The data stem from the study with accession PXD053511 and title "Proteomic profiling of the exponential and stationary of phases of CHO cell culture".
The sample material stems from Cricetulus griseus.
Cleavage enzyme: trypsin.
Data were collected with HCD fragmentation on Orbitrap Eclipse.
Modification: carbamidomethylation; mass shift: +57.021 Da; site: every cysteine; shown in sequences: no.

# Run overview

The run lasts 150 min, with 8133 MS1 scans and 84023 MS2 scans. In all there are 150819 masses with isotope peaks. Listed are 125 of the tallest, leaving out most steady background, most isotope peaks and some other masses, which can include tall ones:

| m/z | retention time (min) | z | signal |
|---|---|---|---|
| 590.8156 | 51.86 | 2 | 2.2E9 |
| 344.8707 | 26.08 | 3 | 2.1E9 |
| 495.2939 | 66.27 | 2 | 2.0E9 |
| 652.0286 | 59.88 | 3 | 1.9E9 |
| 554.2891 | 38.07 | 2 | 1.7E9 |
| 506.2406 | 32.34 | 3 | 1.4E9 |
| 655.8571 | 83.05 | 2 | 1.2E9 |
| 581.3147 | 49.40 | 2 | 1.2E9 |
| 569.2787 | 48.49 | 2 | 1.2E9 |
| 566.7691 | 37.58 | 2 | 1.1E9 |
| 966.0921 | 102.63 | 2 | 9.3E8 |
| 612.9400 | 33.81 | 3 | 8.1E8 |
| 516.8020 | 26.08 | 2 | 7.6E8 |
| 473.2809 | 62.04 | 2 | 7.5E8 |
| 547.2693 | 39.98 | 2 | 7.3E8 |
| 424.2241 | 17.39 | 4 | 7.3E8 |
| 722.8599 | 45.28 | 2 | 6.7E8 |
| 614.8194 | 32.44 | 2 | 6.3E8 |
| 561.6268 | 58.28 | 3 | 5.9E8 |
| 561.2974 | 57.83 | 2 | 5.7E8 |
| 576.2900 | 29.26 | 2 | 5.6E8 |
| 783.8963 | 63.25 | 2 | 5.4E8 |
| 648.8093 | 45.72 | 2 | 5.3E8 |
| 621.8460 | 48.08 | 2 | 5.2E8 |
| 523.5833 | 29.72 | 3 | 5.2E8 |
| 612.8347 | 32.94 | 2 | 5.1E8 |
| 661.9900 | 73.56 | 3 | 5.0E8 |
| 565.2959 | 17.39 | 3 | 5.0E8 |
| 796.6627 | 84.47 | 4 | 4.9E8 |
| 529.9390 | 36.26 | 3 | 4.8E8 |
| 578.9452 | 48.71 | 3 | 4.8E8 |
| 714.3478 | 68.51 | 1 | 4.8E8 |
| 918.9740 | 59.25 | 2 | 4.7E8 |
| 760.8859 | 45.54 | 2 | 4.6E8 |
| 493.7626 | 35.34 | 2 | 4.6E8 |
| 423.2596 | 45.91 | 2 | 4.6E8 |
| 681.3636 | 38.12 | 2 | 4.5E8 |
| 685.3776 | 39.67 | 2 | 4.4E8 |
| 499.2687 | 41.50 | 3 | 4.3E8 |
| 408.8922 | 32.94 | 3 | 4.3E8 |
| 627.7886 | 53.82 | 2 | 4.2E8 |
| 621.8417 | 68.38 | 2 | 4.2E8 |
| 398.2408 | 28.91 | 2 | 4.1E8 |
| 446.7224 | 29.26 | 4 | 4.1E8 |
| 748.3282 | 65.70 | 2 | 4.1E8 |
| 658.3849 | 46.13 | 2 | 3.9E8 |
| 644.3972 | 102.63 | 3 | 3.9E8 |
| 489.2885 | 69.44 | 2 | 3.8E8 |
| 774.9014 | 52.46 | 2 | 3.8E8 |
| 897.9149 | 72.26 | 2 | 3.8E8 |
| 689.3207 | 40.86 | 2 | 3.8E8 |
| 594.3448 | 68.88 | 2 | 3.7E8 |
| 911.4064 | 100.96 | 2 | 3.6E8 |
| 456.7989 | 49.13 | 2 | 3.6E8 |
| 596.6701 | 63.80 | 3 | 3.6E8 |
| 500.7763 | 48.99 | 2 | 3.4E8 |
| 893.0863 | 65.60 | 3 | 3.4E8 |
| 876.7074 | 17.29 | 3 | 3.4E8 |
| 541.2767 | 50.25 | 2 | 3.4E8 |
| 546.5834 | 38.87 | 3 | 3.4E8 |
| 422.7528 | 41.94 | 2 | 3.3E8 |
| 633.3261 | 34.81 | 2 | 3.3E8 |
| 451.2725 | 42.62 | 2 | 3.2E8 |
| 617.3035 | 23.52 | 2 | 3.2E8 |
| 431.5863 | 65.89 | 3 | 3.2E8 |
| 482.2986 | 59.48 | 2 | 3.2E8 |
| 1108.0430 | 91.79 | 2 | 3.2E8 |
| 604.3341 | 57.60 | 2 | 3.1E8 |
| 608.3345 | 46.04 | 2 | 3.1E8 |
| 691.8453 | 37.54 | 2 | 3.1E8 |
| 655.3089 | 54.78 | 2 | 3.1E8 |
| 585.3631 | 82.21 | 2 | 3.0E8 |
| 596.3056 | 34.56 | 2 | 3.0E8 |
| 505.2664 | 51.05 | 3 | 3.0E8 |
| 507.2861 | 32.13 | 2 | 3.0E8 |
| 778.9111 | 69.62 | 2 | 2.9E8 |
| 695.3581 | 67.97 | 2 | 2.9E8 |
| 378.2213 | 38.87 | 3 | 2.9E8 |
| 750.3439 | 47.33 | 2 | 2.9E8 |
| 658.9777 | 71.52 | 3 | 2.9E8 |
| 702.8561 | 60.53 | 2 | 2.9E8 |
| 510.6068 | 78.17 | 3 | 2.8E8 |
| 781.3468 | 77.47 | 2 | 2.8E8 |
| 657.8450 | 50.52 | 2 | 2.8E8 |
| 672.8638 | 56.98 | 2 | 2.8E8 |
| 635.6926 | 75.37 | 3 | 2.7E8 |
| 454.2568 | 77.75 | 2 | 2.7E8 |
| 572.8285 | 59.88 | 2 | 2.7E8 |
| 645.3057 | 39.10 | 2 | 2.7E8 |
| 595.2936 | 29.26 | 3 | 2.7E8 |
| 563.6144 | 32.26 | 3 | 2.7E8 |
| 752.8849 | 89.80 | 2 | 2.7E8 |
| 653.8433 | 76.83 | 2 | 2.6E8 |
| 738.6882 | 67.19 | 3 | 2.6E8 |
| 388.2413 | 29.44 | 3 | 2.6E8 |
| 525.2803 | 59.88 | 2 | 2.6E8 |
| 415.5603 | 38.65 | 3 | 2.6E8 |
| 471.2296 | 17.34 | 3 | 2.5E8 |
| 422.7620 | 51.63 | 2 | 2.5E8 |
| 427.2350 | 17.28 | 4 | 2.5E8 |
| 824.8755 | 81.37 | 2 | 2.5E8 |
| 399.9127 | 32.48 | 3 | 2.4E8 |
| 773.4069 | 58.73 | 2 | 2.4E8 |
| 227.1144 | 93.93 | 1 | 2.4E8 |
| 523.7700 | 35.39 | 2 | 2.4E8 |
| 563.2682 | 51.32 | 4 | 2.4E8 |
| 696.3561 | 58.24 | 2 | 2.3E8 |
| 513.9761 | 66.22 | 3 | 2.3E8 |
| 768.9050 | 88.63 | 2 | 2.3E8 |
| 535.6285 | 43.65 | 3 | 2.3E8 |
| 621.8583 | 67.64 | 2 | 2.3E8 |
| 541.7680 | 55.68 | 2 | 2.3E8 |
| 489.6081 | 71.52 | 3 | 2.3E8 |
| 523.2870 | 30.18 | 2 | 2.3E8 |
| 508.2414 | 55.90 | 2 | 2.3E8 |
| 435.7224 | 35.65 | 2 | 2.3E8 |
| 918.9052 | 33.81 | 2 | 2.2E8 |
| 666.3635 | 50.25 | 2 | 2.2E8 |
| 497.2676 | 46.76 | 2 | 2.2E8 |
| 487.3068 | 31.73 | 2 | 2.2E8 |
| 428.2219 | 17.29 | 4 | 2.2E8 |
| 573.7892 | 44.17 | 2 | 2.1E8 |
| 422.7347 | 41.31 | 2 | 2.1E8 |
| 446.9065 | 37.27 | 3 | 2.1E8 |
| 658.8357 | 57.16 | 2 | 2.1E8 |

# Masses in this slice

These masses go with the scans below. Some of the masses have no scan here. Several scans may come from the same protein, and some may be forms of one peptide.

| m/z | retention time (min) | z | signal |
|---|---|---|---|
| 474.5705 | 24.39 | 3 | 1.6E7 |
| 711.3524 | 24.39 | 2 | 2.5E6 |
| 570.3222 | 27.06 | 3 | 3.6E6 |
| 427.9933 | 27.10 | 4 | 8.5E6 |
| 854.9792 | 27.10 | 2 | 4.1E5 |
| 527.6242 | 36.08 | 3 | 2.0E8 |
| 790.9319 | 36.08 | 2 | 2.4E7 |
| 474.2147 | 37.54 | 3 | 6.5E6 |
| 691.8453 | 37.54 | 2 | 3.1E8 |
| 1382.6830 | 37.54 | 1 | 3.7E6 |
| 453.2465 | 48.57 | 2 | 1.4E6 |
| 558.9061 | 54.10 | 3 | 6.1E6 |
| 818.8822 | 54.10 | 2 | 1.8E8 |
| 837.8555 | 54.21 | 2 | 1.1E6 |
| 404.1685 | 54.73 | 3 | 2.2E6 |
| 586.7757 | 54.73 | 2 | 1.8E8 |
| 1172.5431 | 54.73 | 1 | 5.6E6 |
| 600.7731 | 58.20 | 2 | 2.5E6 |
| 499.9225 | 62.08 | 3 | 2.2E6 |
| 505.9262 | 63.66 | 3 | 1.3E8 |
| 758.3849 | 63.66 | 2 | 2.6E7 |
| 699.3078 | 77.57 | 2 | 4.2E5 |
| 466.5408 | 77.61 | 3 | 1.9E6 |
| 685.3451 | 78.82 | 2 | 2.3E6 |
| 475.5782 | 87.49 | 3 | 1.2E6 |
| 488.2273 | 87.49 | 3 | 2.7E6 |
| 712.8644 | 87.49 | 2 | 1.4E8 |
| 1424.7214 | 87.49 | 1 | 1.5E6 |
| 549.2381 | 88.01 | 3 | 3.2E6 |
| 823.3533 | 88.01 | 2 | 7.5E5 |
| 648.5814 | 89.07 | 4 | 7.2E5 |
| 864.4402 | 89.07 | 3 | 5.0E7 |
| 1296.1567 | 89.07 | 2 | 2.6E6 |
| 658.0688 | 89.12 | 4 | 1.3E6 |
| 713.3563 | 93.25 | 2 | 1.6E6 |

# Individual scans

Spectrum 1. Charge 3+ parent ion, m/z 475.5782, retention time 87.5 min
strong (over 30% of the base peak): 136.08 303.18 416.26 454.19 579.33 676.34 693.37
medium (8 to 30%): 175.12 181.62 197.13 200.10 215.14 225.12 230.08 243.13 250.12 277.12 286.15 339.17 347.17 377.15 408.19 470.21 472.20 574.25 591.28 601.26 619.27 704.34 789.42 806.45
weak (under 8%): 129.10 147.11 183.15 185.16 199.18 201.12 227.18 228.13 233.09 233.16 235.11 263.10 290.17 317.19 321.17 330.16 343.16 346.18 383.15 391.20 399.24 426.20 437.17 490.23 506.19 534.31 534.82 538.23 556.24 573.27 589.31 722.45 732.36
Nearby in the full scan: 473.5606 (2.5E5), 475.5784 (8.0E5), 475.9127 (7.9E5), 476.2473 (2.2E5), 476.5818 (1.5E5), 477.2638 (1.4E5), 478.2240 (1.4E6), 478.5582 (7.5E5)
Matches:
1) ELNDFINYLQR, probability 0.99
Protein: Protein disulfide-isomerase (A0A8C2LPG3)
Peak assignments:
ion	m/z
imm. Y	136.08
y1	175.12
a2	215.14
b2-H2O	225.12
int LN	228.13
int ND	230.08
int DF-CO	235.11
b2	243.13
int DF	263.10
y2-NH3	286.15
y4^2	290.17
y2	303.18
b3-H2O	339.17
int LND	343.16
int NDF	377.15
int INY	391.20
y3-NH3	399.24
y3	416.26
b4-H2O	454.19
b4	472.20
int LNDF	490.23
y4	579.33
a5	591.28
b5-H2O	601.26
b5	619.27
y5-NH3	676.34
y5	693.37
b6	732.36
y6-NH3	789.42
y6	806.45

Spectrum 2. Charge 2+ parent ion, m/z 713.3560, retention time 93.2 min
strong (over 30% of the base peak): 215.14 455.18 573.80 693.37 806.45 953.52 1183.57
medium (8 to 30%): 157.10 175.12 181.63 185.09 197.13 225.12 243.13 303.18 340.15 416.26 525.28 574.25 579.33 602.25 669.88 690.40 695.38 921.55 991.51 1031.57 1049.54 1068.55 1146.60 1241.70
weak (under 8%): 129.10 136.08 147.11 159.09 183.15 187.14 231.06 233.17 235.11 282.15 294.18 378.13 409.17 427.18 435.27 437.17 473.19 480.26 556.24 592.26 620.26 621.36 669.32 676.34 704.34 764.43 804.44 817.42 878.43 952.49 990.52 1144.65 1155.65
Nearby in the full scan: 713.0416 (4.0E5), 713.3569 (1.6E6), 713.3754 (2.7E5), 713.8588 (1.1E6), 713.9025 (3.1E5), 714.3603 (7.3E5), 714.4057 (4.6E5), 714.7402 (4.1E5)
Against scan 1, this peptide measures about 0.98 Da heavier. The peaks in common include that scan's b2, y1, y2, y3, y4, y5 and y6. Moved by the same mass: scan 1's b4 to 473.19, b5 to 620.26.
Matches:
1) ELN(+0.98)DFINYLQR, probability 0.99
Protein: Protein disulfide-isomerase (A0A8C2LPG3)
Peak assignments:
ion	m/z
imm. Y	136.08
y1	175.12
a2	215.14
b2-H2O	225.12
int N(+0.98)D	231.06
b2	243.13
y2	303.18
b3-H2O	340.15
int N(+0.98)DF	378.13
y3	416.26
b4-H2O	455.18
b4	473.19
y4	579.33
a5	592.26
b5-H2O	602.25
b5	620.26
y5-NH3	676.34
y5	693.37
y6	806.45
y7	953.52
y8	1068.55
y9	1183.57

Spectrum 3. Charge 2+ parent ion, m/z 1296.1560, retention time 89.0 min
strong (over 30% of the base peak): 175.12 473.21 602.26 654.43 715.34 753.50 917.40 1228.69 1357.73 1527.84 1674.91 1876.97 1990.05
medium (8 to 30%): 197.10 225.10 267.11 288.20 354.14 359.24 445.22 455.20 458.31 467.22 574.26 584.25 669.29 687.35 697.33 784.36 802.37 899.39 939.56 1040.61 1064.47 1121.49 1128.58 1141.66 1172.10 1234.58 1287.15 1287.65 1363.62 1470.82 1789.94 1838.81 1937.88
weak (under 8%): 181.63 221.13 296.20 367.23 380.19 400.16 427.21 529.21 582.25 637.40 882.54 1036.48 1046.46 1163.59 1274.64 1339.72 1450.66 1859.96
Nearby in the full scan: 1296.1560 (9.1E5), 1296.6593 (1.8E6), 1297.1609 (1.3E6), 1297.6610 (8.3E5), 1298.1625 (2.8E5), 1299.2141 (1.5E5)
Matches:
1) TFSHELSDFGLESTTGEVPVVAIR, probability 0.99
Protein: Protein disulfide-isomerase (A0A8C2LPG3)
Peak assignments:
ion	m/z
y1	175.12
int SH-CO	197.10
a2	221.13
int SH	225.10
int HE	267.11
y2	288.20
int VPV	296.20
int SHE	354.14
y3	359.24
int PVVA	367.23
int HEL	380.19
a4	445.22
b4-H2O	455.20
y4	458.31
int SHEL	467.22
b4	473.21
a5	574.26
b5-H2O	584.25
b5	602.26
y6-NH3	637.40
y6	654.43
a6	687.35
b6-H2O	697.33
b6	715.34
y7	753.50
b7-H2O	784.36
b7	802.37
y8	882.54
b8-H2O	899.39
b8	917.40
y9	939.56
a9	1036.48
y10	1040.61
b9-H2O	1046.46
b9	1064.47
b10	1121.49
y21^2	1128.58
y11	1141.66
y22-NH3^2	1163.59
y22^2	1172.10
y12	1228.69
b11	1234.58
precursor-H2O^2	1287.15
precursor-NH3^2	1287.65
y13-H2O	1339.72
y13	1357.73
b12	1363.62
b13	1450.66
y14	1470.82
y15	1527.84
y16	1674.91
y17	1789.94
b17	1838.81
y18	1876.97
b18	1937.88
y19	1990.05

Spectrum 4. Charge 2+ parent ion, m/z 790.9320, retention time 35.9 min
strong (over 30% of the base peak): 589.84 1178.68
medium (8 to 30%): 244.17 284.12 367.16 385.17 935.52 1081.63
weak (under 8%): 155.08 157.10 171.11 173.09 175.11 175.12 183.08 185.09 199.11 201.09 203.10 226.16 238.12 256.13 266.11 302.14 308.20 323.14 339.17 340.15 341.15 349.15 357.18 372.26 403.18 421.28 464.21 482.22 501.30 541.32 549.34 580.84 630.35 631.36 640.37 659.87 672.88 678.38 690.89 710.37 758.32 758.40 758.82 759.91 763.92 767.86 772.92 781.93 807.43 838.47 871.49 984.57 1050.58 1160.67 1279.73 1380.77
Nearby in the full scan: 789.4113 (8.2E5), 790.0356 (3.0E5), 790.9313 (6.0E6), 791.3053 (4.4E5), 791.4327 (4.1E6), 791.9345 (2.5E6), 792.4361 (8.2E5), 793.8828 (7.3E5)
Matches:
1) EATTPPIIQEEKPK, probability 0.99
Protein: Protein disulfide-isomerase (A0A8C2LPG3)
Peak assignments:
ion	m/z
int TP-CO	171.11
a2	173.09
int TT-CO	175.11
b2-H2O	183.08
int TT-H2O	185.09
int TP	199.11
b2	201.09
int TT	203.10
y2-H2O	226.16
y2	244.17
b3-H2O	284.12
b3	302.14
int PPI	308.20
y3	372.26
b4-H2O	385.17
b4	403.18
int PPII	421.28
b5-H2O	482.22
y4	501.30
y9^2	541.32
int PPIIQ	549.34
y10-H2O^2	580.84
y10^2	589.84
y5	630.35
y11-H2O^2	631.36
y11^2	640.37
int PPIIQE	678.38
y12^2	690.89
b7	710.37
y6	758.40
precursor-H2O^2	781.93
y7	871.49
y8	984.57
y9	1081.63
y10-H2O	1160.67
y10	1178.68
y11	1279.73
y12	1380.77

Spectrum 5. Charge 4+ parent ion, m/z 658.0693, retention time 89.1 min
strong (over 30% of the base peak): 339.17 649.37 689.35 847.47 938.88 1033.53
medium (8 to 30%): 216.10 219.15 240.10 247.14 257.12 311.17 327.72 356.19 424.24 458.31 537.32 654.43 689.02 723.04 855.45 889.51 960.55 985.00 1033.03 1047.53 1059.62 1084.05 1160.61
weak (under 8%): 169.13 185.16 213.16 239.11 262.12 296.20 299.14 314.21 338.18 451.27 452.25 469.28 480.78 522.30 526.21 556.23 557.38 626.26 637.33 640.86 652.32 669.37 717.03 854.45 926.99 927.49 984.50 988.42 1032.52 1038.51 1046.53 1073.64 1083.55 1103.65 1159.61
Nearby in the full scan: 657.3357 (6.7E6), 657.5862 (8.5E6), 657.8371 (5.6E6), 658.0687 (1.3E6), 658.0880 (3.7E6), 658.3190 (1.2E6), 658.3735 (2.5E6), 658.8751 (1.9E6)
Matches:
1) TFSHELSDFGLESTTGEVPVVAIR and a calcium ion in place of two protons (+37.947 Da), position not fixed by the fragments, probability 0.40
Protein: Protein disulfide-isomerase (A0A8C2LPG3), if the peptide is right
Peak assignments:
ion	m/z
y6^2	327.72
y4	458.31
y5	557.38
y6	654.43
b17^2	938.88
b18^2	988.42

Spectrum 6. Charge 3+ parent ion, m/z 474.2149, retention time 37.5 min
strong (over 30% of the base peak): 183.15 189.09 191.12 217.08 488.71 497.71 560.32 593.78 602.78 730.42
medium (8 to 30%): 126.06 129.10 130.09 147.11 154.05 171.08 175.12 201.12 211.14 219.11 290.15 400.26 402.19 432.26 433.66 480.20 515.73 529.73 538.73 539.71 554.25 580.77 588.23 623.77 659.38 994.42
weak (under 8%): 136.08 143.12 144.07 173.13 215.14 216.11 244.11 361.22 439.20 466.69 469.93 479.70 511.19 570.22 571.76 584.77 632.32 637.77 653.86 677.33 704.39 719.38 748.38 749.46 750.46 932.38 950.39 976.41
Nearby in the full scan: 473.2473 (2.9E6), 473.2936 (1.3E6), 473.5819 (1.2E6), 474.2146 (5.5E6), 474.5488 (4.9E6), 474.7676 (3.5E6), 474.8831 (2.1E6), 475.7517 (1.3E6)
Matches:
1) SEPIPETNDGPVK with a calcium ion in place of two protons (+37.947 Da); the site is not settled, probability 0.40
Protein: Protein disulfide-isomerase (A0A8C2LPG3), if the peptide is right
Peak assignments:
ion	m/z
y1-H2O	129.10
y1-NH3	130.09
y1	147.11
a2	189.09
b2	217.08
y4	400.26
y11^3	402.19
y9-H2O^2	488.71
y9^2	497.71
y10^2	554.25
y11-H2O^2	593.78
y11^2	602.78
y9-H2O	976.41
y9	994.42

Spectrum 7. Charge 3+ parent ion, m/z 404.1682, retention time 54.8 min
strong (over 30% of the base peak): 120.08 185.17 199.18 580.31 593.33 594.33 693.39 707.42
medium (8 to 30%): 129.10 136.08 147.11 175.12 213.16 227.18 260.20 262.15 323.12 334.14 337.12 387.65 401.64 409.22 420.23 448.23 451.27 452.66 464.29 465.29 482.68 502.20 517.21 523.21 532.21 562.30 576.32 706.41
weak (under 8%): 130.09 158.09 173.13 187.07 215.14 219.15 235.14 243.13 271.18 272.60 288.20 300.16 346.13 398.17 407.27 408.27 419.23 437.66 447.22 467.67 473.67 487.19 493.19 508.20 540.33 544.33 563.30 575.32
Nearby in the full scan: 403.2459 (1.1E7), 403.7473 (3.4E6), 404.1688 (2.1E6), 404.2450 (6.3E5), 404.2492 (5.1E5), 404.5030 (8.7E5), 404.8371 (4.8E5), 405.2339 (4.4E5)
Matches:
1) FVMQEEFSR plus a calcium ion in place of two protons (+37.947 Da), site not determined, probability 0.60
Protein: Protein disulfide-isomerase (A0A8C2LPG3), if the peptide is right
Peak assignments:
ion	m/z
imm. F	120.08
y1-NH3	158.09
y1	175.12
a2	219.15
y2	262.15
precursor-H2O^3	398.17
y3	409.22
y7-H2O^2	473.67
y7^2	482.68
y8-H2O^2	523.21
y8^2	532.21

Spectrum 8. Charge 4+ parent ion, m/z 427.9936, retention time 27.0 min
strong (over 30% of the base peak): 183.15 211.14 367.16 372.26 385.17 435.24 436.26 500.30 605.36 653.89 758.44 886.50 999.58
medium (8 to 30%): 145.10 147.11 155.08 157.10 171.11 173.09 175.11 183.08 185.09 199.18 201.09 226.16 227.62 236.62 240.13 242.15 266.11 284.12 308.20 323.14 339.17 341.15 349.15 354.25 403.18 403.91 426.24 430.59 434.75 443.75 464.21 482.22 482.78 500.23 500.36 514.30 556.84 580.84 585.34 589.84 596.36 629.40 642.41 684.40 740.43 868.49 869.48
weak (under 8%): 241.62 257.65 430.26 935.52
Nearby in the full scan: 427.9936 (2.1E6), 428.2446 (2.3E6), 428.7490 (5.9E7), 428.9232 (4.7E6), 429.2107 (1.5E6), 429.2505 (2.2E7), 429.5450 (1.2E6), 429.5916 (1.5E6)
Against scan 4, this peptide measures about 128.10 Da heavier. Shared peaks include scan 4's b2 and b4. Shifted by that mass: scan 4's y2 to 372.26 (y3 here), y3 to 500.36 (y4 here), y4 to 629.40 (y5 here), y5 to 758.44 (y6 here), y6 to 886.50 (y7 here).
Matches:
1) EATTPPIIQEEKPKK, probability 0.99
Protein: Protein disulfide-isomerase (A0A8C2LPG3)
Peak assignments:
ion	m/z
y1	147.11
a2	173.09
b2-H2O	183.08
int PI-CO	183.15
b2	201.09
int PI	211.14
int KP	226.16
int IQ	242.15
b3-H2O	284.12
int PPI	308.20
y3-H2O	354.25
y3	372.26
b4-H2O	385.17
b4	403.18
y10^3	403.91
y7-H2O^2	434.75
y7-NH3^2	435.24
y11^3	436.26
y7^2	443.75
b5-H2O	482.22
b5	500.23
y8^2	500.30
y4	500.36
y9^2	556.84
y10-H2O^2	596.36
y10^2	605.36
y5	629.40
y11^2	653.89
y6-H2O	740.43
y6	758.44
y7-H2O	868.49
y7-NH3	869.48
y7	886.50
y8	999.58

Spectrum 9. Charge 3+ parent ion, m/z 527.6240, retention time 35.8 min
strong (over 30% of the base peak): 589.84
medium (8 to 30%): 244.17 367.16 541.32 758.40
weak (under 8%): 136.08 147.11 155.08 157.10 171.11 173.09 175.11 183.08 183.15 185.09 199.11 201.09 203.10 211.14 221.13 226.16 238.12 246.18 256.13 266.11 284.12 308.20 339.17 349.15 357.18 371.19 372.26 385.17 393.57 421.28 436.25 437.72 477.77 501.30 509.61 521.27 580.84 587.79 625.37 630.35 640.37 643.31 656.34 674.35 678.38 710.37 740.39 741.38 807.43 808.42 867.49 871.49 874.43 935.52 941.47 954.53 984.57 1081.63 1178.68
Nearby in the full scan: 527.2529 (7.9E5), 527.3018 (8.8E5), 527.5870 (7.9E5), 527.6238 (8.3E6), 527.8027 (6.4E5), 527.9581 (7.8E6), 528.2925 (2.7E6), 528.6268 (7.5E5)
The same neutral mass as scan 4, at another charge and at about the same time. Shared peaks include that scan's y6, y7, y8, y9, y9^2, y10, y10^2 and y11^2.
Matches:
1) EATTPPIIQEEKPK, probability 0.99
Protein: Protein disulfide-isomerase (A0A8C2LPG3)
Peak assignments:
ion	m/z
y1	147.11
int TP-CO	171.11
a2	173.09
int TT-CO	175.11
b2-H2O	183.08
int PI-CO	183.15
int TT-H2O	185.09
int TP	199.11
b2	201.09
int TT	203.10
int PI	211.14
y2-H2O	226.16
y2	244.17
b3-H2O	284.12
int PPI	308.20
y6-NH3^2	371.19
y3	372.26
b4-H2O	385.17
int PPII	421.28
y7^2	436.25
y4	501.30
y9^2	541.32
y10-H2O^2	580.84
y10^2	589.84
y5	630.35
y11^2	640.37
int PPIIQE	678.38
b7	710.37
y6-H2O	740.39
y6-NH3	741.38
y6	758.40
y7	871.49
y8	984.57
y9	1081.63
y10	1178.68

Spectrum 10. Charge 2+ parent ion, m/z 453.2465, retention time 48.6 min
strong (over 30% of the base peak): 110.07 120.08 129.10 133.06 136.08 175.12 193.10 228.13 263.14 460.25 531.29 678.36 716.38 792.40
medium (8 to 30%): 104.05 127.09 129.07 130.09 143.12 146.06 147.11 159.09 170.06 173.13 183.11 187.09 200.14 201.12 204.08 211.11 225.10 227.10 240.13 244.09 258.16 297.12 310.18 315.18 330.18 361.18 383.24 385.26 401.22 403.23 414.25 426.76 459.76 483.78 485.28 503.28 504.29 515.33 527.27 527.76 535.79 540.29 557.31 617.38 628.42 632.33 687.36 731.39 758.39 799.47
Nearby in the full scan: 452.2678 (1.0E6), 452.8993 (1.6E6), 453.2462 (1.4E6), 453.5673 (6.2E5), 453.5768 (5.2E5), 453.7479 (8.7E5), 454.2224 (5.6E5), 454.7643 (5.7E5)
Matches:
1) LNFAVAS(+27.99)R, probability 0.85
Protein: Protein disulfide-isomerase (A0A8C2LPG3)
Peak assignments:
ion	m/z
imm. F	120.08
y1	175.12
a2	200.14
b2-NH3	211.11
b2	228.13
y3	361.18
y4	460.25
y5	531.29
y6	678.36
y7	792.40

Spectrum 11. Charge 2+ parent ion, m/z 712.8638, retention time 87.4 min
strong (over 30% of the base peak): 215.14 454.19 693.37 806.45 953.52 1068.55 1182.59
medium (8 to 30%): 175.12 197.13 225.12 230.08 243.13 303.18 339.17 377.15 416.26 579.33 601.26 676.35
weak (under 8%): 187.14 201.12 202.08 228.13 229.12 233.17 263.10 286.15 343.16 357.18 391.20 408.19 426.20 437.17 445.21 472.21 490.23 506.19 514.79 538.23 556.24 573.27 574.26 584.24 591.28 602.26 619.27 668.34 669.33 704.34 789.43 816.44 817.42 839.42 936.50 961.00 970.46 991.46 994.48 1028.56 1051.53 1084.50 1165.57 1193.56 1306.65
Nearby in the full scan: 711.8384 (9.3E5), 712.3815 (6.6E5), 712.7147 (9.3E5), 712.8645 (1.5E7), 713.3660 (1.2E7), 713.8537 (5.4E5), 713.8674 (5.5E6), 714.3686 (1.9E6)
The same neutral mass as scan 1, at another charge and at about the same time. Recurring here: that scan's b4, b5, y1, y2, y3, y4, y5 and y6.
Matches:
1) ELNDFINYLQR, probability 0.99
Protein: Protein disulfide-isomerase (A0A8C2LPG3)
Peak assignments:
ion	m/z
y1	175.12
int ND-CO	202.08
a2	215.14
b2-H2O	225.12
int LN	228.13
int ND	230.08
b2	243.13
int DF	263.10
y2-NH3	286.15
y2	303.18
b3-H2O	339.17
int LND	343.16
b3	357.18
int NDF	377.15
int INY	391.20
y3	416.26
b4-H2O	454.19
b4	472.21
int LNDF	490.23
y4	579.33
a5	591.28
b5-H2O	601.26
b5	619.27
y5-NH3	676.35
y5	693.37
y6-NH3	789.43
y6	806.45
y7-NH3	936.50
y7	953.52
b8-H2O	991.46
y8-NH3	1051.53
y8	1068.55
y9-NH3	1165.57
y9	1182.59

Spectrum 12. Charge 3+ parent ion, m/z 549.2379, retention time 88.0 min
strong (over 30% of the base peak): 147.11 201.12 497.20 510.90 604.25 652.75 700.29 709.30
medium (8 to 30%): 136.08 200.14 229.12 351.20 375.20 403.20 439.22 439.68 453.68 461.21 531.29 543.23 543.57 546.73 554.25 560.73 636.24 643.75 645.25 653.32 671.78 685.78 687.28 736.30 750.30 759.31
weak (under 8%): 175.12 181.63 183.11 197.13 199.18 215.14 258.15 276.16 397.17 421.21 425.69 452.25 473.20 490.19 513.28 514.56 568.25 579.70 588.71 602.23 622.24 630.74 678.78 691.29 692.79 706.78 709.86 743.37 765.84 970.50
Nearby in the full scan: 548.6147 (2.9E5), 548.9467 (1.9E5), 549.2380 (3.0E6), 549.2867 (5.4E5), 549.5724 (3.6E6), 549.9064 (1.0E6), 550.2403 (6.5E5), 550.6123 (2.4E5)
Matches:
1) DLLTAYYDVDYEK and a calcium ion in place of two protons (+37.947 Da), position not fixed by the fragments, probability 0.90
Protein: Protein disulfide-isomerase (A0A8C2LPG3)
Peak assignments:
ion	m/z
imm. Y	136.08
y1	147.11
int LT-H2O	197.13
a2	201.12
int LT	215.14
b2	229.12
y2-H2O	258.15
y2	276.16
y3-H2O	421.21
y3	439.22
y11^3	473.20
y12^3	510.90
precursor-H2O^3	543.23
precursor-NH3^3	543.57
y4	554.25
y9^2	602.23
y10-H2O^2	643.75
y10^2	652.75
y5	653.32
y11-H2O^2	700.29
y11^2	709.30
y12^2	765.84

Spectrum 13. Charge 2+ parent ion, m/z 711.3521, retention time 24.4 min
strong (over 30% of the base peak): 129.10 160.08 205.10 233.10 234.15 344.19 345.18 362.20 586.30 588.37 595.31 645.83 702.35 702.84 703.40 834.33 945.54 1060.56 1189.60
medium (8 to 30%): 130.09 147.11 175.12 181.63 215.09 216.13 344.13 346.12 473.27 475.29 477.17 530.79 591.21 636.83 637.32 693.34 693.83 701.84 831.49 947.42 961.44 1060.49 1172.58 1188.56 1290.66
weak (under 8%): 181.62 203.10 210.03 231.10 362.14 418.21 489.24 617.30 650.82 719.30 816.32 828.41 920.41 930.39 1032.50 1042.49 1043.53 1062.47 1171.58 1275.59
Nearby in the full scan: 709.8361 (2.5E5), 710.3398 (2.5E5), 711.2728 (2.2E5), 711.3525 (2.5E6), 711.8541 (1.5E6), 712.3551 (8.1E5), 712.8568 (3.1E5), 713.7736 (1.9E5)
Matches:
1) MTEDNKDLIQSK, probability 0.99
Protein: Protein disulfide-isomerase (A0A8C2LPG3)
Peak assignments:
ion	m/z
y1-H2O	129.10
y1-NH3	130.09
y1	147.11
int TE-CO	203.10
a2	205.10
b2-H2O	215.09
y2-H2O	216.13
int TE	231.10
b2	233.10
y2	234.15
b3-H2O	344.13
y3-H2O	344.19
y3-NH3	345.18
int TED	346.12
b3	362.14
y3	362.20
y8^2	473.27
y4	475.29
b4	477.17
y9^2	530.79
y10-H2O^2	586.30
y5	588.37
b5	591.21
y10^2	595.31
y11-H2O^2	636.83
y11-NH3^2	637.32
y11^2	645.83
precursor-H2O^2	702.35
precursor-NH3^2	702.84
y6	703.40
b6	719.30
b7-H2O	816.32
y7	831.49
b7	834.33
b8-NH3	930.39
y8	945.54
b8	947.42
a9	1032.50
b9-H2O	1042.49
y9-NH3	1043.53
b9	1060.49
y9	1060.56
y10-NH3	1172.58
b10	1188.56
y10	1189.60
b11	1275.59
y11	1290.66

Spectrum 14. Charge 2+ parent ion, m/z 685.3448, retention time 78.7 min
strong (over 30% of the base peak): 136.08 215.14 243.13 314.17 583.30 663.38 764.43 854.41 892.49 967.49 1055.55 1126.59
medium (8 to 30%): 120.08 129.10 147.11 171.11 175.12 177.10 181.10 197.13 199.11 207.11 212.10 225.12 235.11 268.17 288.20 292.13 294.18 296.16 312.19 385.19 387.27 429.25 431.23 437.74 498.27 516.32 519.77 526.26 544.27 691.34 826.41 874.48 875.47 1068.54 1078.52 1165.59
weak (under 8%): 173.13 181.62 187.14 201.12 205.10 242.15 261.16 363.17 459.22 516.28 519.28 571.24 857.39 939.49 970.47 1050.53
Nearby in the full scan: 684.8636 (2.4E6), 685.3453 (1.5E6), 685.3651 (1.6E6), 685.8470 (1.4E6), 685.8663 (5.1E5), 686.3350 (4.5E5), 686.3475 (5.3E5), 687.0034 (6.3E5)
Matches:
1) GFPTIYFS(+27.99)PANK, probability 0.90
Protein: Protein disulfide-isomerase (A0A8C2LPG3)
Peak assignments:
ion	m/z
imm. F	120.08
y1-H2O	129.10
imm. Y	136.08
y1	147.11
a2	177.10
b2	205.10
y2	261.16
int PTI-H2O	294.18
int PTI	312.19
b4-H2O	385.19
y4	429.25
b5-H2O	498.27
b5	516.28
y5-H2O	526.26
y5	544.27
y10^2	583.30
y6	691.34
b7	826.41
y7	854.41
y8	967.49
y9-H2O	1050.53
y9	1068.54
y10	1165.59

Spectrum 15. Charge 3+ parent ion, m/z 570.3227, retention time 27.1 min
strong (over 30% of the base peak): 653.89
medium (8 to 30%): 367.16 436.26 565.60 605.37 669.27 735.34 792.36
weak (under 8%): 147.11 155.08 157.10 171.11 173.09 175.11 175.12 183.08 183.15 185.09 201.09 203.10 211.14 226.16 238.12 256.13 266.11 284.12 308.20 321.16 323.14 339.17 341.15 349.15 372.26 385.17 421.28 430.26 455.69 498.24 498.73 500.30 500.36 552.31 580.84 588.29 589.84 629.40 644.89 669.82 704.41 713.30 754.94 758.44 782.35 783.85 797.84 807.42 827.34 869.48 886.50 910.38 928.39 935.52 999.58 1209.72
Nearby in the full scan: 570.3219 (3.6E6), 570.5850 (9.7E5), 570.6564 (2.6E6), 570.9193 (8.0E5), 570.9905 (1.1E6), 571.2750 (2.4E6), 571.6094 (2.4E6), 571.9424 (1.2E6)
The same neutral mass as scan 8, in a different charge state and at about the same time. The peaks in common include that scan's y4, y5, y6, y7, y8, y8^2, y10^2 and y11^2.
Matches:
1) EATTPPIIQEEKPKK, probability 0.99
Protein: Protein disulfide-isomerase (A0A8C2LPG3)
Peak assignments:
ion	m/z
y1	147.11
a2	173.09
int TT-CO	175.11
b2-H2O	183.08
int PI-CO	183.15
int TT-H2O	185.09
b2	201.09
int TT	203.10
int PI	211.14
int KP	226.16
b3-H2O	284.12
int PPI	308.20
y3	372.26
b4-H2O	385.17
int PPII	421.28
y8^2	500.30
y4	500.36
y10^2	605.37
y5	629.40
y11-H2O^2	644.89
y11^2	653.89
y12^2	704.41
y13^2	754.94
y6	758.44
y7-NH3	869.48
y7	886.50
y8	999.58
y10	1209.72

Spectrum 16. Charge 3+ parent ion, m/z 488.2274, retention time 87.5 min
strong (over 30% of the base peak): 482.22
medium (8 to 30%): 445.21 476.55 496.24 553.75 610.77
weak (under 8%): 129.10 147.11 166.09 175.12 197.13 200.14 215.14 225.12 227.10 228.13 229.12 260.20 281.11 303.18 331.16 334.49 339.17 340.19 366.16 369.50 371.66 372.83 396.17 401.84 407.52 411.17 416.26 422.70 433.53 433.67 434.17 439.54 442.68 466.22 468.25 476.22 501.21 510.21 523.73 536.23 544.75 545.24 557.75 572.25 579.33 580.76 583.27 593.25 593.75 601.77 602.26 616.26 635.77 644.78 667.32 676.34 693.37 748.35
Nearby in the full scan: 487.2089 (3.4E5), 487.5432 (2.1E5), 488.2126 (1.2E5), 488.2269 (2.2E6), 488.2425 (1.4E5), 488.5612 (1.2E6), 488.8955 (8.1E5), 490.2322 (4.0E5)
Matches: not identified

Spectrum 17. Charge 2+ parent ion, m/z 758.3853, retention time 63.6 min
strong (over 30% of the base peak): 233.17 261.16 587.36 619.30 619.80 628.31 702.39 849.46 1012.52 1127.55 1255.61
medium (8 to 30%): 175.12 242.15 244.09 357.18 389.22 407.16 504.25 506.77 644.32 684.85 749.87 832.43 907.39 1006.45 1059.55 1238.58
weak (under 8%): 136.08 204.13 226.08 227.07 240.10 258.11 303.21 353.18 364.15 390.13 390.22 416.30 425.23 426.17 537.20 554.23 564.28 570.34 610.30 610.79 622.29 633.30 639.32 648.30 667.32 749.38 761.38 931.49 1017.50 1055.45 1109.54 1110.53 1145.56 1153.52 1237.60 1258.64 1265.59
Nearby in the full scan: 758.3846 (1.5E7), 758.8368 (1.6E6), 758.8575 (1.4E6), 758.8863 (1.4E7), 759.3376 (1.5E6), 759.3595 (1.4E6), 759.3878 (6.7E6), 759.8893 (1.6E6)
Matches:
1) FLQDYFDGNLKR, probability 0.99
Protein: Protein disulfide-isomerase (A0A8C2LPG3)
Peak assignments:
ion	m/z
imm. Y	136.08
y1	175.12
a2	233.17
int LQ	242.15
int QD	244.09
b2	261.16
y2	303.21
int LQD	357.18
b3	389.22
int QDY	407.16
y3	416.30
y7^2	425.23
int DYF	426.17
b4	504.25
y8^2	506.77
int QDYF	554.23
y9^2	564.28
y5-NH3	570.34
y5	587.36
y10-H2O^2	619.30
y10-NH3^2	619.80
y10^2	628.31
y11^2	684.85
y6	702.39
precursor-H2O^2	749.38
precursor-NH3^2	749.87
y7	849.46
y8	1012.52
y9-H2O	1109.54
y9-NH3	1110.53
y9	1127.55
y10-H2O	1237.60
y10-NH3	1238.58
y10	1255.61
Another precursor seems to contribute: TDFFVGGEEGMAEK/2 at m/z 758.84, with b3 364.15, y9 907.39, y10 1006.45, y11 1153.52

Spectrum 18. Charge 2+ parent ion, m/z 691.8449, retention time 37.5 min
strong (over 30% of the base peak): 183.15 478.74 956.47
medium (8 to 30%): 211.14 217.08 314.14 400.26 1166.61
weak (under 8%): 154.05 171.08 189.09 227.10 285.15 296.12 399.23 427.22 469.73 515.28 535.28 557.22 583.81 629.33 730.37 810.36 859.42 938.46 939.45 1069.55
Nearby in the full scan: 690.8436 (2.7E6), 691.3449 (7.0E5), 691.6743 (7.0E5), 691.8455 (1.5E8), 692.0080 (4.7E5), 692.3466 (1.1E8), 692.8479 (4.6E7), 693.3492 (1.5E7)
Matches:
1) SEPIPETNDGPVK, probability 0.99
Protein: Protein disulfide-isomerase (A0A8C2LPG3)
Peak assignments:
ion	m/z
int PI-CO	183.15
a2	189.09
int PI	211.14
b2	217.08
int EP	227.10
b3-H2O	296.12
b3	314.14
a4	399.23
y4	400.26
b4	427.22
y9-H2O^2	469.73
y9^2	478.74
y5	515.28
y10^2	535.28
int PETND	557.22
y11^2	583.81
y6	629.33
y7	730.37
y8	859.42
y9-H2O	938.46
y9-NH3	939.45
y9	956.47
y10	1069.55
y11	1166.61

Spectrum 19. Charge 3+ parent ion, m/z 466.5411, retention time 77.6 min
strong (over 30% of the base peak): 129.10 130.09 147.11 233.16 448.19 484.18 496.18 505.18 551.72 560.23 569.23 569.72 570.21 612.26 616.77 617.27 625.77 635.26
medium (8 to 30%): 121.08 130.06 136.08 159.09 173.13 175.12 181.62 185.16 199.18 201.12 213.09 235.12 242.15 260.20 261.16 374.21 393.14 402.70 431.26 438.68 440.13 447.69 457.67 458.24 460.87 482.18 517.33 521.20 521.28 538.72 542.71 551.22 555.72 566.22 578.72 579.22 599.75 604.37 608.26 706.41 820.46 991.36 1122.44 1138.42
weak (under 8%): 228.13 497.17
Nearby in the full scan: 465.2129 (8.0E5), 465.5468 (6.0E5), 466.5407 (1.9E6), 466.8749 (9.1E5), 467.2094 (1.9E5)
Relative to scan 17, the neutral mass is about 118.15 Da lighter. Recurring here: scan 17's b2. Moved by the same mass, divided by the ion's charge: scan 17's y8^2 to 447.69 (y7^2 here), y10^2 to 569.23 (y9^2 here), y11^2 to 625.77 (y10^2 here).
Matches:
1) FLQDYFDGNLK + a calcium ion in place of two protons (+37.947 Da) (site open), probability 0.90
Protein: Protein disulfide-isomerase (A0A8C2LPG3)
Peak assignments:
ion	m/z
y1-H2O	129.10
y1-NH3	130.09
imm. Y	136.08
y1	147.11
int NL	228.13
a2	233.16
int LQ	242.15
y2	260.20
b2	261.16
y4	431.26
y7-H2O^2	438.68
y7^2	447.69
precursor-NH3^3	460.87
y9-H2O^2	560.23
y5-H2O	566.22
y9^2	569.23
y10-H2O^2	616.77
y10-H2O^2 M+1	617.27
y10^2	625.77
b9	1138.42

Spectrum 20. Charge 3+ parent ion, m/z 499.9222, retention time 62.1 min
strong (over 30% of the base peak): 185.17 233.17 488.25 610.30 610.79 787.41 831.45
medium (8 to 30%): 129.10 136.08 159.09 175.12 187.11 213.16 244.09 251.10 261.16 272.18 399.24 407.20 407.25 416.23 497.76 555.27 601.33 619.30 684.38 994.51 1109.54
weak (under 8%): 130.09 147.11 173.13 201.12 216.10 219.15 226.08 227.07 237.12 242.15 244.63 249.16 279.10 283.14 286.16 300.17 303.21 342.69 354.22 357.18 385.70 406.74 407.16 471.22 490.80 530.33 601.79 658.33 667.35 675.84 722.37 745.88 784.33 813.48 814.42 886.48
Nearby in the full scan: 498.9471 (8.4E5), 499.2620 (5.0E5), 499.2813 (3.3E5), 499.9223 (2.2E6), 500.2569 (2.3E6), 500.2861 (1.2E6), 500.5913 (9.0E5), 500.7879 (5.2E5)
Against scan 17, this peptide measures about 18.01 Da lighter. The peaks in common include that scan's b2, y1 and y2. Moved by the same mass, divided by the ion's charge: scan 17's y6 to 684.38, y7 to 831.45, y7^2 to 416.23, y8 to 994.51, y8^2 to 497.76.
Matches:
1) FLQDYFD(-18.01)GNLKR, probability 0.85
Protein: Protein disulfide-isomerase (A0A8C2LPG3)
Peak assignments:
ion	m/z
imm. Y	136.08
y1	175.12
int QD-CO	216.10
a2	233.17
int LQ	242.15
int QD	244.09
int DY-CO	251.10
b2	261.16
int DY	279.10
y2	303.21
y6^2	342.69
int LQD	357.18
int QDY	407.16
y7^2	416.23
y8^2	497.76
y9^2	555.27
y10-H2O^2	610.30
y10-NH3^2	610.79
y10^2	619.30
y6-NH3	667.35
y11^2	675.84
y6	684.38
y7-NH3	814.42
y7	831.45
y8	994.51
y9	1109.54

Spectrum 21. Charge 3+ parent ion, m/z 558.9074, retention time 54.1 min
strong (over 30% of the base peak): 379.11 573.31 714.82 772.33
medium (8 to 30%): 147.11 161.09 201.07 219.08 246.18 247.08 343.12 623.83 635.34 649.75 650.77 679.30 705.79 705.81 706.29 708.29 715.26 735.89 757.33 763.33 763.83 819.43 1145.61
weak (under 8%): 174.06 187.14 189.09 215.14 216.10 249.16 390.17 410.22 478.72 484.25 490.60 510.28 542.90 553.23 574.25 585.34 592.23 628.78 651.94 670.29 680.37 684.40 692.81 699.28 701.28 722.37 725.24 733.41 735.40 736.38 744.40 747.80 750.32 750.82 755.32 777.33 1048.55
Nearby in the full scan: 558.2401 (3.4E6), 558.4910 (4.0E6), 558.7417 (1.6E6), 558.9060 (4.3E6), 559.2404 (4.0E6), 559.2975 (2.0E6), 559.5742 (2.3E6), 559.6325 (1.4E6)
Matches:
1) MDATANDVPSPYEVK, carrying a calcium ion in place of two protons (+37.947 Da) at an undetermined site, probability 0.90
Protein: Protein disulfide-isomerase (A0A8C2LPG3)
Peak assignments:
ion	m/z
y1	147.11
a2	219.08
y2	246.18
b2	247.08
int PYE	390.17
y7^2	410.22
precursor-NH3^3	553.23
int PSPYE	574.25
y11^2	628.78
y5	635.34
y12-H2O^2	670.29
y12^2	679.30
y13-H2O^2	705.81
y13^2	714.82
y6	722.37
y14-H2O^2	763.33
y14-NH3^2	763.83
y14^2	772.33
y7	819.43

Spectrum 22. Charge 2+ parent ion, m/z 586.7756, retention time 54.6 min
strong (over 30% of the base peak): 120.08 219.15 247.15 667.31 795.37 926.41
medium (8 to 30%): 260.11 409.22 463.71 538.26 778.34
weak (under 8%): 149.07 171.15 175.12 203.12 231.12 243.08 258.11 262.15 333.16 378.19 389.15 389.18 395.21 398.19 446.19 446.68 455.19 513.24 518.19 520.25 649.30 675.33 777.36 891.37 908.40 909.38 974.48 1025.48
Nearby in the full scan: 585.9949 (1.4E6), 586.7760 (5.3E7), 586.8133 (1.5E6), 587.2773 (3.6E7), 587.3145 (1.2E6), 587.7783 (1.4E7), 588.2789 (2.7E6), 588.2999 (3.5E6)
Matches:
1) FVMQEEFSR, probability 0.99
Protein: Protein disulfide-isomerase (A0A8C2LPG3)
Peak assignments:
ion	m/z
imm. F	120.08
y1	175.12
int VM-CO	203.12
a2	219.15
int VM	231.12
b2	247.15
int QE	258.11
int MQ	260.11
y2	262.15
b3	378.19
int MQE	389.15
y6-H2O^2	389.18
y6^2	398.19
y3	409.22
y7-NH3^2	455.19
y7^2	463.71
y8^2	513.24
int MQEE	518.19
y4-H2O	520.25
y4	538.26
y5-H2O	649.30
y5	667.31
y6-H2O	777.36
y6-NH3	778.34
y6	795.37
y7-H2O	908.40
y7-NH3	909.38
y7	926.41
y8	1025.48

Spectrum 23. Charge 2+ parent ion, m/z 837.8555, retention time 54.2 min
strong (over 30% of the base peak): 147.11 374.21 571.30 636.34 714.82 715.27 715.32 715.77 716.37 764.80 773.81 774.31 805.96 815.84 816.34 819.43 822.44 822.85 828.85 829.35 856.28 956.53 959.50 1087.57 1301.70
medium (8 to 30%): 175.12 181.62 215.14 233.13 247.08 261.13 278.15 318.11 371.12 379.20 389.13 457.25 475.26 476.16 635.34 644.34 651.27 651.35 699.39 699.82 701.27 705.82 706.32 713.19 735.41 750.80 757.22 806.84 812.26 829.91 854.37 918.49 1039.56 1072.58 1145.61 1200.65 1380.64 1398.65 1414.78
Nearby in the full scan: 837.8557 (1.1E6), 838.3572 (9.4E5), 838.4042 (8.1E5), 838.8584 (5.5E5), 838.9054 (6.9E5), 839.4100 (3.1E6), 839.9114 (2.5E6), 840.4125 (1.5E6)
Matches:
1) MDATANDVPSPYEVK, carrying a calcium ion in place of two protons (+37.947 Da) at an undetermined site, probability 0.40
Protein: Protein disulfide-isomerase (A0A8C2LPG3), if the peptide is right
Peak assignments:
ion	m/z
y1	147.11
b2	247.08
b3	318.11
y5	635.34
y13-H2O^2	705.82
y13-H2O^2 M+1	706.32
y13^2	714.82
y13^2 M+1	715.32
b7	757.22
y7	819.43
precursor-H2O^2	828.85
precursor-H2O^2 M+1	829.35
b8	856.28
y8	918.49

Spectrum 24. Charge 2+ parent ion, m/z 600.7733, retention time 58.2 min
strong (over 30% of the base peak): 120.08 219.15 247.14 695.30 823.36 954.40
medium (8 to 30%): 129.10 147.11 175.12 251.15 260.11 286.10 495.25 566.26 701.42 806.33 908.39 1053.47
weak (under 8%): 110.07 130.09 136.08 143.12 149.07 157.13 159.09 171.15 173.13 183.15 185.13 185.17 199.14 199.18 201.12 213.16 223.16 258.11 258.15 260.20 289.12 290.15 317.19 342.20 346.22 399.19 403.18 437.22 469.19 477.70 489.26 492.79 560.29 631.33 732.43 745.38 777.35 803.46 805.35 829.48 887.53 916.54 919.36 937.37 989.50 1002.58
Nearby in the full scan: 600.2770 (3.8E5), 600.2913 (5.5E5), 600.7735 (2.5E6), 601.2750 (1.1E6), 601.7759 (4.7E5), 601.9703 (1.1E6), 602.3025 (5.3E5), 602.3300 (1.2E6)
Compared with scan 22, the neutral mass is about 28.00 Da heavier. The peaks in common include that scan's b2 and y1. Shifted by that mass: that scan's y2 to 290.15, y3 to 437.22, y4 to 566.26, y5 to 695.30, y6 to 823.36.
Matches:
1) FVMQEEFS(+27.99)R, probability 0.90
Protein: Protein disulfide-isomerase (A0A8C2LPG3)
Peak assignments:
ion	m/z
imm. F	120.08
y1	175.12
a2	219.15
b2	247.14
int QE	258.11
int MQ	260.11
y2	290.15
y6-H2O^2	403.18
y3	437.22
y7-NH3^2	469.19
y7^2	477.70
y4	566.26
y5	695.30
y6-H2O	805.35
y6-NH3	806.33
y6	823.36
y7-NH3	937.37
y7	954.40
y8	1053.47

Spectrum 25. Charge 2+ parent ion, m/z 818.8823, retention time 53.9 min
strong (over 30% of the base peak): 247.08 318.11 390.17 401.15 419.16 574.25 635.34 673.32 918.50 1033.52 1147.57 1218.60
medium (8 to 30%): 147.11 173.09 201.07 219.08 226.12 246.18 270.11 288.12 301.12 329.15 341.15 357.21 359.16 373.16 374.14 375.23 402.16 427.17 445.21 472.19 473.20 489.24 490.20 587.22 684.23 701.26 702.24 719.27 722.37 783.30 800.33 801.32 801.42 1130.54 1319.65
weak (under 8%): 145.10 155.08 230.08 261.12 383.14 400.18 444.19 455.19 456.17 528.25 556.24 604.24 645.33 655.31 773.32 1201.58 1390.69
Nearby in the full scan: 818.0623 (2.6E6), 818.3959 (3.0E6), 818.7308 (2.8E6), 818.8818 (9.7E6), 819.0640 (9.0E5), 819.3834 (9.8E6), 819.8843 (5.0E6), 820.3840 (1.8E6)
Against scan 21, this peptide measures about 37.95 Da lighter. The peaks in common include scan 21's b2, y1, y2, y5 and y6.
Matches:
1) MDATANDVPSPYEVK, probability 0.99
Protein: Protein disulfide-isomerase (A0A8C2LPG3)
Peak assignments:
ion	m/z
int AT-CO	145.10
y1	147.11
int AT-H2O	155.08
int AT	173.09
a2	219.08
int ND	230.08
y2	246.18
b2	247.08
int PY	261.12
int DAT-H2O	270.11
int DAT	288.12
int AND	301.12
b3	318.11
int NDV	329.15
y3-H2O	357.21
int DATA	359.16
y3	375.23
int PYE	390.17
int ANDV	400.18
b4-H2O	401.15
int TAND	402.16
b4	419.16
int PSPY	445.21
b5-H2O	472.19
int PYEV	489.24
b5	490.20
int PSPYE	574.25
b6-NH3	587.22
b6	604.24
y5	635.34
int PSPYEV	673.32
b7-H2O	701.26
b7-NH3	702.24
b7	719.27
y6	722.37
b8-H2O	800.33
b8-NH3	801.32
y7-H2O	801.42
y8	918.50
y9	1033.52
y10-NH3	1130.54
y10	1147.57
y11-NH3	1201.58
y11	1218.60
y12	1319.65
y13	1390.69

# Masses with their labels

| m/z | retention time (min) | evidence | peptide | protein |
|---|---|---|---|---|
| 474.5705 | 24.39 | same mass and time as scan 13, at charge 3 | MTEDNKDLIQSK | Protein disulfide-isomerase (A0A8C2LPG3) |
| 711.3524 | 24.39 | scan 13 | MTEDNKDLIQSK | Protein disulfide-isomerase (A0A8C2LPG3) |
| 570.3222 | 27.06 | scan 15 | EATTPPIIQEEKPKK | Protein disulfide-isomerase (A0A8C2LPG3) |
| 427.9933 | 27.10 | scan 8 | EATTPPIIQEEKPKK | Protein disulfide-isomerase (A0A8C2LPG3) |
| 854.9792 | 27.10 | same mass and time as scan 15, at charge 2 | EATTPPIIQEEKPKK | Protein disulfide-isomerase (A0A8C2LPG3) |
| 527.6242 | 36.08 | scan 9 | EATTPPIIQEEKPK | Protein disulfide-isomerase (A0A8C2LPG3) |
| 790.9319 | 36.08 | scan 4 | EATTPPIIQEEKPK | Protein disulfide-isomerase (A0A8C2LPG3) |
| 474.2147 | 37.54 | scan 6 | SEPIPETNDGPVK, carrying a calcium ion in place of two protons (+37.947 Da) at an undetermined site (only a guess) | Protein disulfide-isomerase (A0A8C2LPG3), if the peptide is right |
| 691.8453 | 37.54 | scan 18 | SEPIPETNDGPVK | Protein disulfide-isomerase (A0A8C2LPG3) |
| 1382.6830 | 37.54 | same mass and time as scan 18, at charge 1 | SEPIPETNDGPVK | Protein disulfide-isomerase (A0A8C2LPG3) |
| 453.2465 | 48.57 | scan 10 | LNFAVAS(+27.99)R | Protein disulfide-isomerase (A0A8C2LPG3) |
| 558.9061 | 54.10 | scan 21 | MDATANDVPSPYEVK with a calcium ion in place of two protons (+37.947 Da); the site is not settled | Protein disulfide-isomerase (A0A8C2LPG3) |
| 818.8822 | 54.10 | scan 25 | MDATANDVPSPYEVK | Protein disulfide-isomerase (A0A8C2LPG3) |
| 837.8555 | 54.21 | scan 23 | MDATANDVPSPYEVK, carrying a calcium ion in place of two protons (+37.947 Da) at an undetermined site (only a guess) | Protein disulfide-isomerase (A0A8C2LPG3), if the peptide is right |
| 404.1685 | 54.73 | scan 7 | FVMQEEFSR with a calcium ion in place of two protons (+37.947 Da) (unlocalised) (uncertain) | Protein disulfide-isomerase (A0A8C2LPG3), if the peptide is right |
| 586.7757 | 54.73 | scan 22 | FVMQEEFSR | Protein disulfide-isomerase (A0A8C2LPG3) |
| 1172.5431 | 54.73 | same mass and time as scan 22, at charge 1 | FVMQEEFSR | Protein disulfide-isomerase (A0A8C2LPG3) |
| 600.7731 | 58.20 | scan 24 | FVMQEEFS(+27.99)R | Protein disulfide-isomerase (A0A8C2LPG3) |
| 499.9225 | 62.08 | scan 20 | FLQDYFD(-18.01)GNLKR | Protein disulfide-isomerase (A0A8C2LPG3) |
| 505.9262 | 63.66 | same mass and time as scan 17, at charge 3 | FLQDYFDGNLKR | Protein disulfide-isomerase (A0A8C2LPG3) |
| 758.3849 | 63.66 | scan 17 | FLQDYFDGNLKR | Protein disulfide-isomerase (A0A8C2LPG3) |
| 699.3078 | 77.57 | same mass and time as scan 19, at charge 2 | FLQDYFDGNLK, carrying a calcium ion in place of two protons (+37.947 Da) at an undetermined site | Protein disulfide-isomerase (A0A8C2LPG3) |
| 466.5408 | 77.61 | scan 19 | FLQDYFDGNLK, carrying a calcium ion in place of two protons (+37.947 Da) at an undetermined site | Protein disulfide-isomerase (A0A8C2LPG3) |
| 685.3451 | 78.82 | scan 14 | GFPTIYFS(+27.99)PANK | Protein disulfide-isomerase (A0A8C2LPG3) |
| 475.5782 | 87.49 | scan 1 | ELNDFINYLQR | Protein disulfide-isomerase (A0A8C2LPG3) |
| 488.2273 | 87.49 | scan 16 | unlabelled | - |
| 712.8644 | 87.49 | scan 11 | ELNDFINYLQR | Protein disulfide-isomerase (A0A8C2LPG3) |
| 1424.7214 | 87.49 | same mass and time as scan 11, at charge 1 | ELNDFINYLQR | Protein disulfide-isomerase (A0A8C2LPG3) |
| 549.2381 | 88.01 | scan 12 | DLLTAYYDVDYEK with a calcium ion in place of two protons (+37.947 Da) (unlocalised) | Protein disulfide-isomerase (A0A8C2LPG3) |
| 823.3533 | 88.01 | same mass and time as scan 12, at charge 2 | DLLTAYYDVDYEK plus a calcium ion in place of two protons (+37.947 Da), site not determined | Protein disulfide-isomerase (A0A8C2LPG3) |
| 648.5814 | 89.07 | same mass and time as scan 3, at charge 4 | TFSHELSDFGLESTTGEVPVVAIR | Protein disulfide-isomerase (A0A8C2LPG3) |
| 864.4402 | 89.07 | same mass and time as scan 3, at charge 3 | TFSHELSDFGLESTTGEVPVVAIR | Protein disulfide-isomerase (A0A8C2LPG3) |
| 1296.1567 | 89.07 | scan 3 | TFSHELSDFGLESTTGEVPVVAIR | Protein disulfide-isomerase (A0A8C2LPG3) |
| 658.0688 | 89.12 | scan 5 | TFSHELSDFGLESTTGEVPVVAIR + a calcium ion in place of two protons (+37.947 Da) (site open) (only a guess) | Protein disulfide-isomerase (A0A8C2LPG3), if the peptide is right |
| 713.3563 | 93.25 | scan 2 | ELN(+0.98)DFINYLQR | Protein disulfide-isomerase (A0A8C2LPG3) |

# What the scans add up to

- Scans 1, 2, 3, 4, 8, 9, 10, 11, 12, 13, 14, 15, 17, 18, 19, 20, 21, 22, 24 and 25: 13 peptides of Protein disulfide-isomerase (A0A8C2LPG3). These scans cover residues 247-271, 297-304, 306-329, 336-344, 352-363, 367-379, 434-460 and 472-497 of its 505 residues. Scans 5, 6, 7 and 23 may belong here too.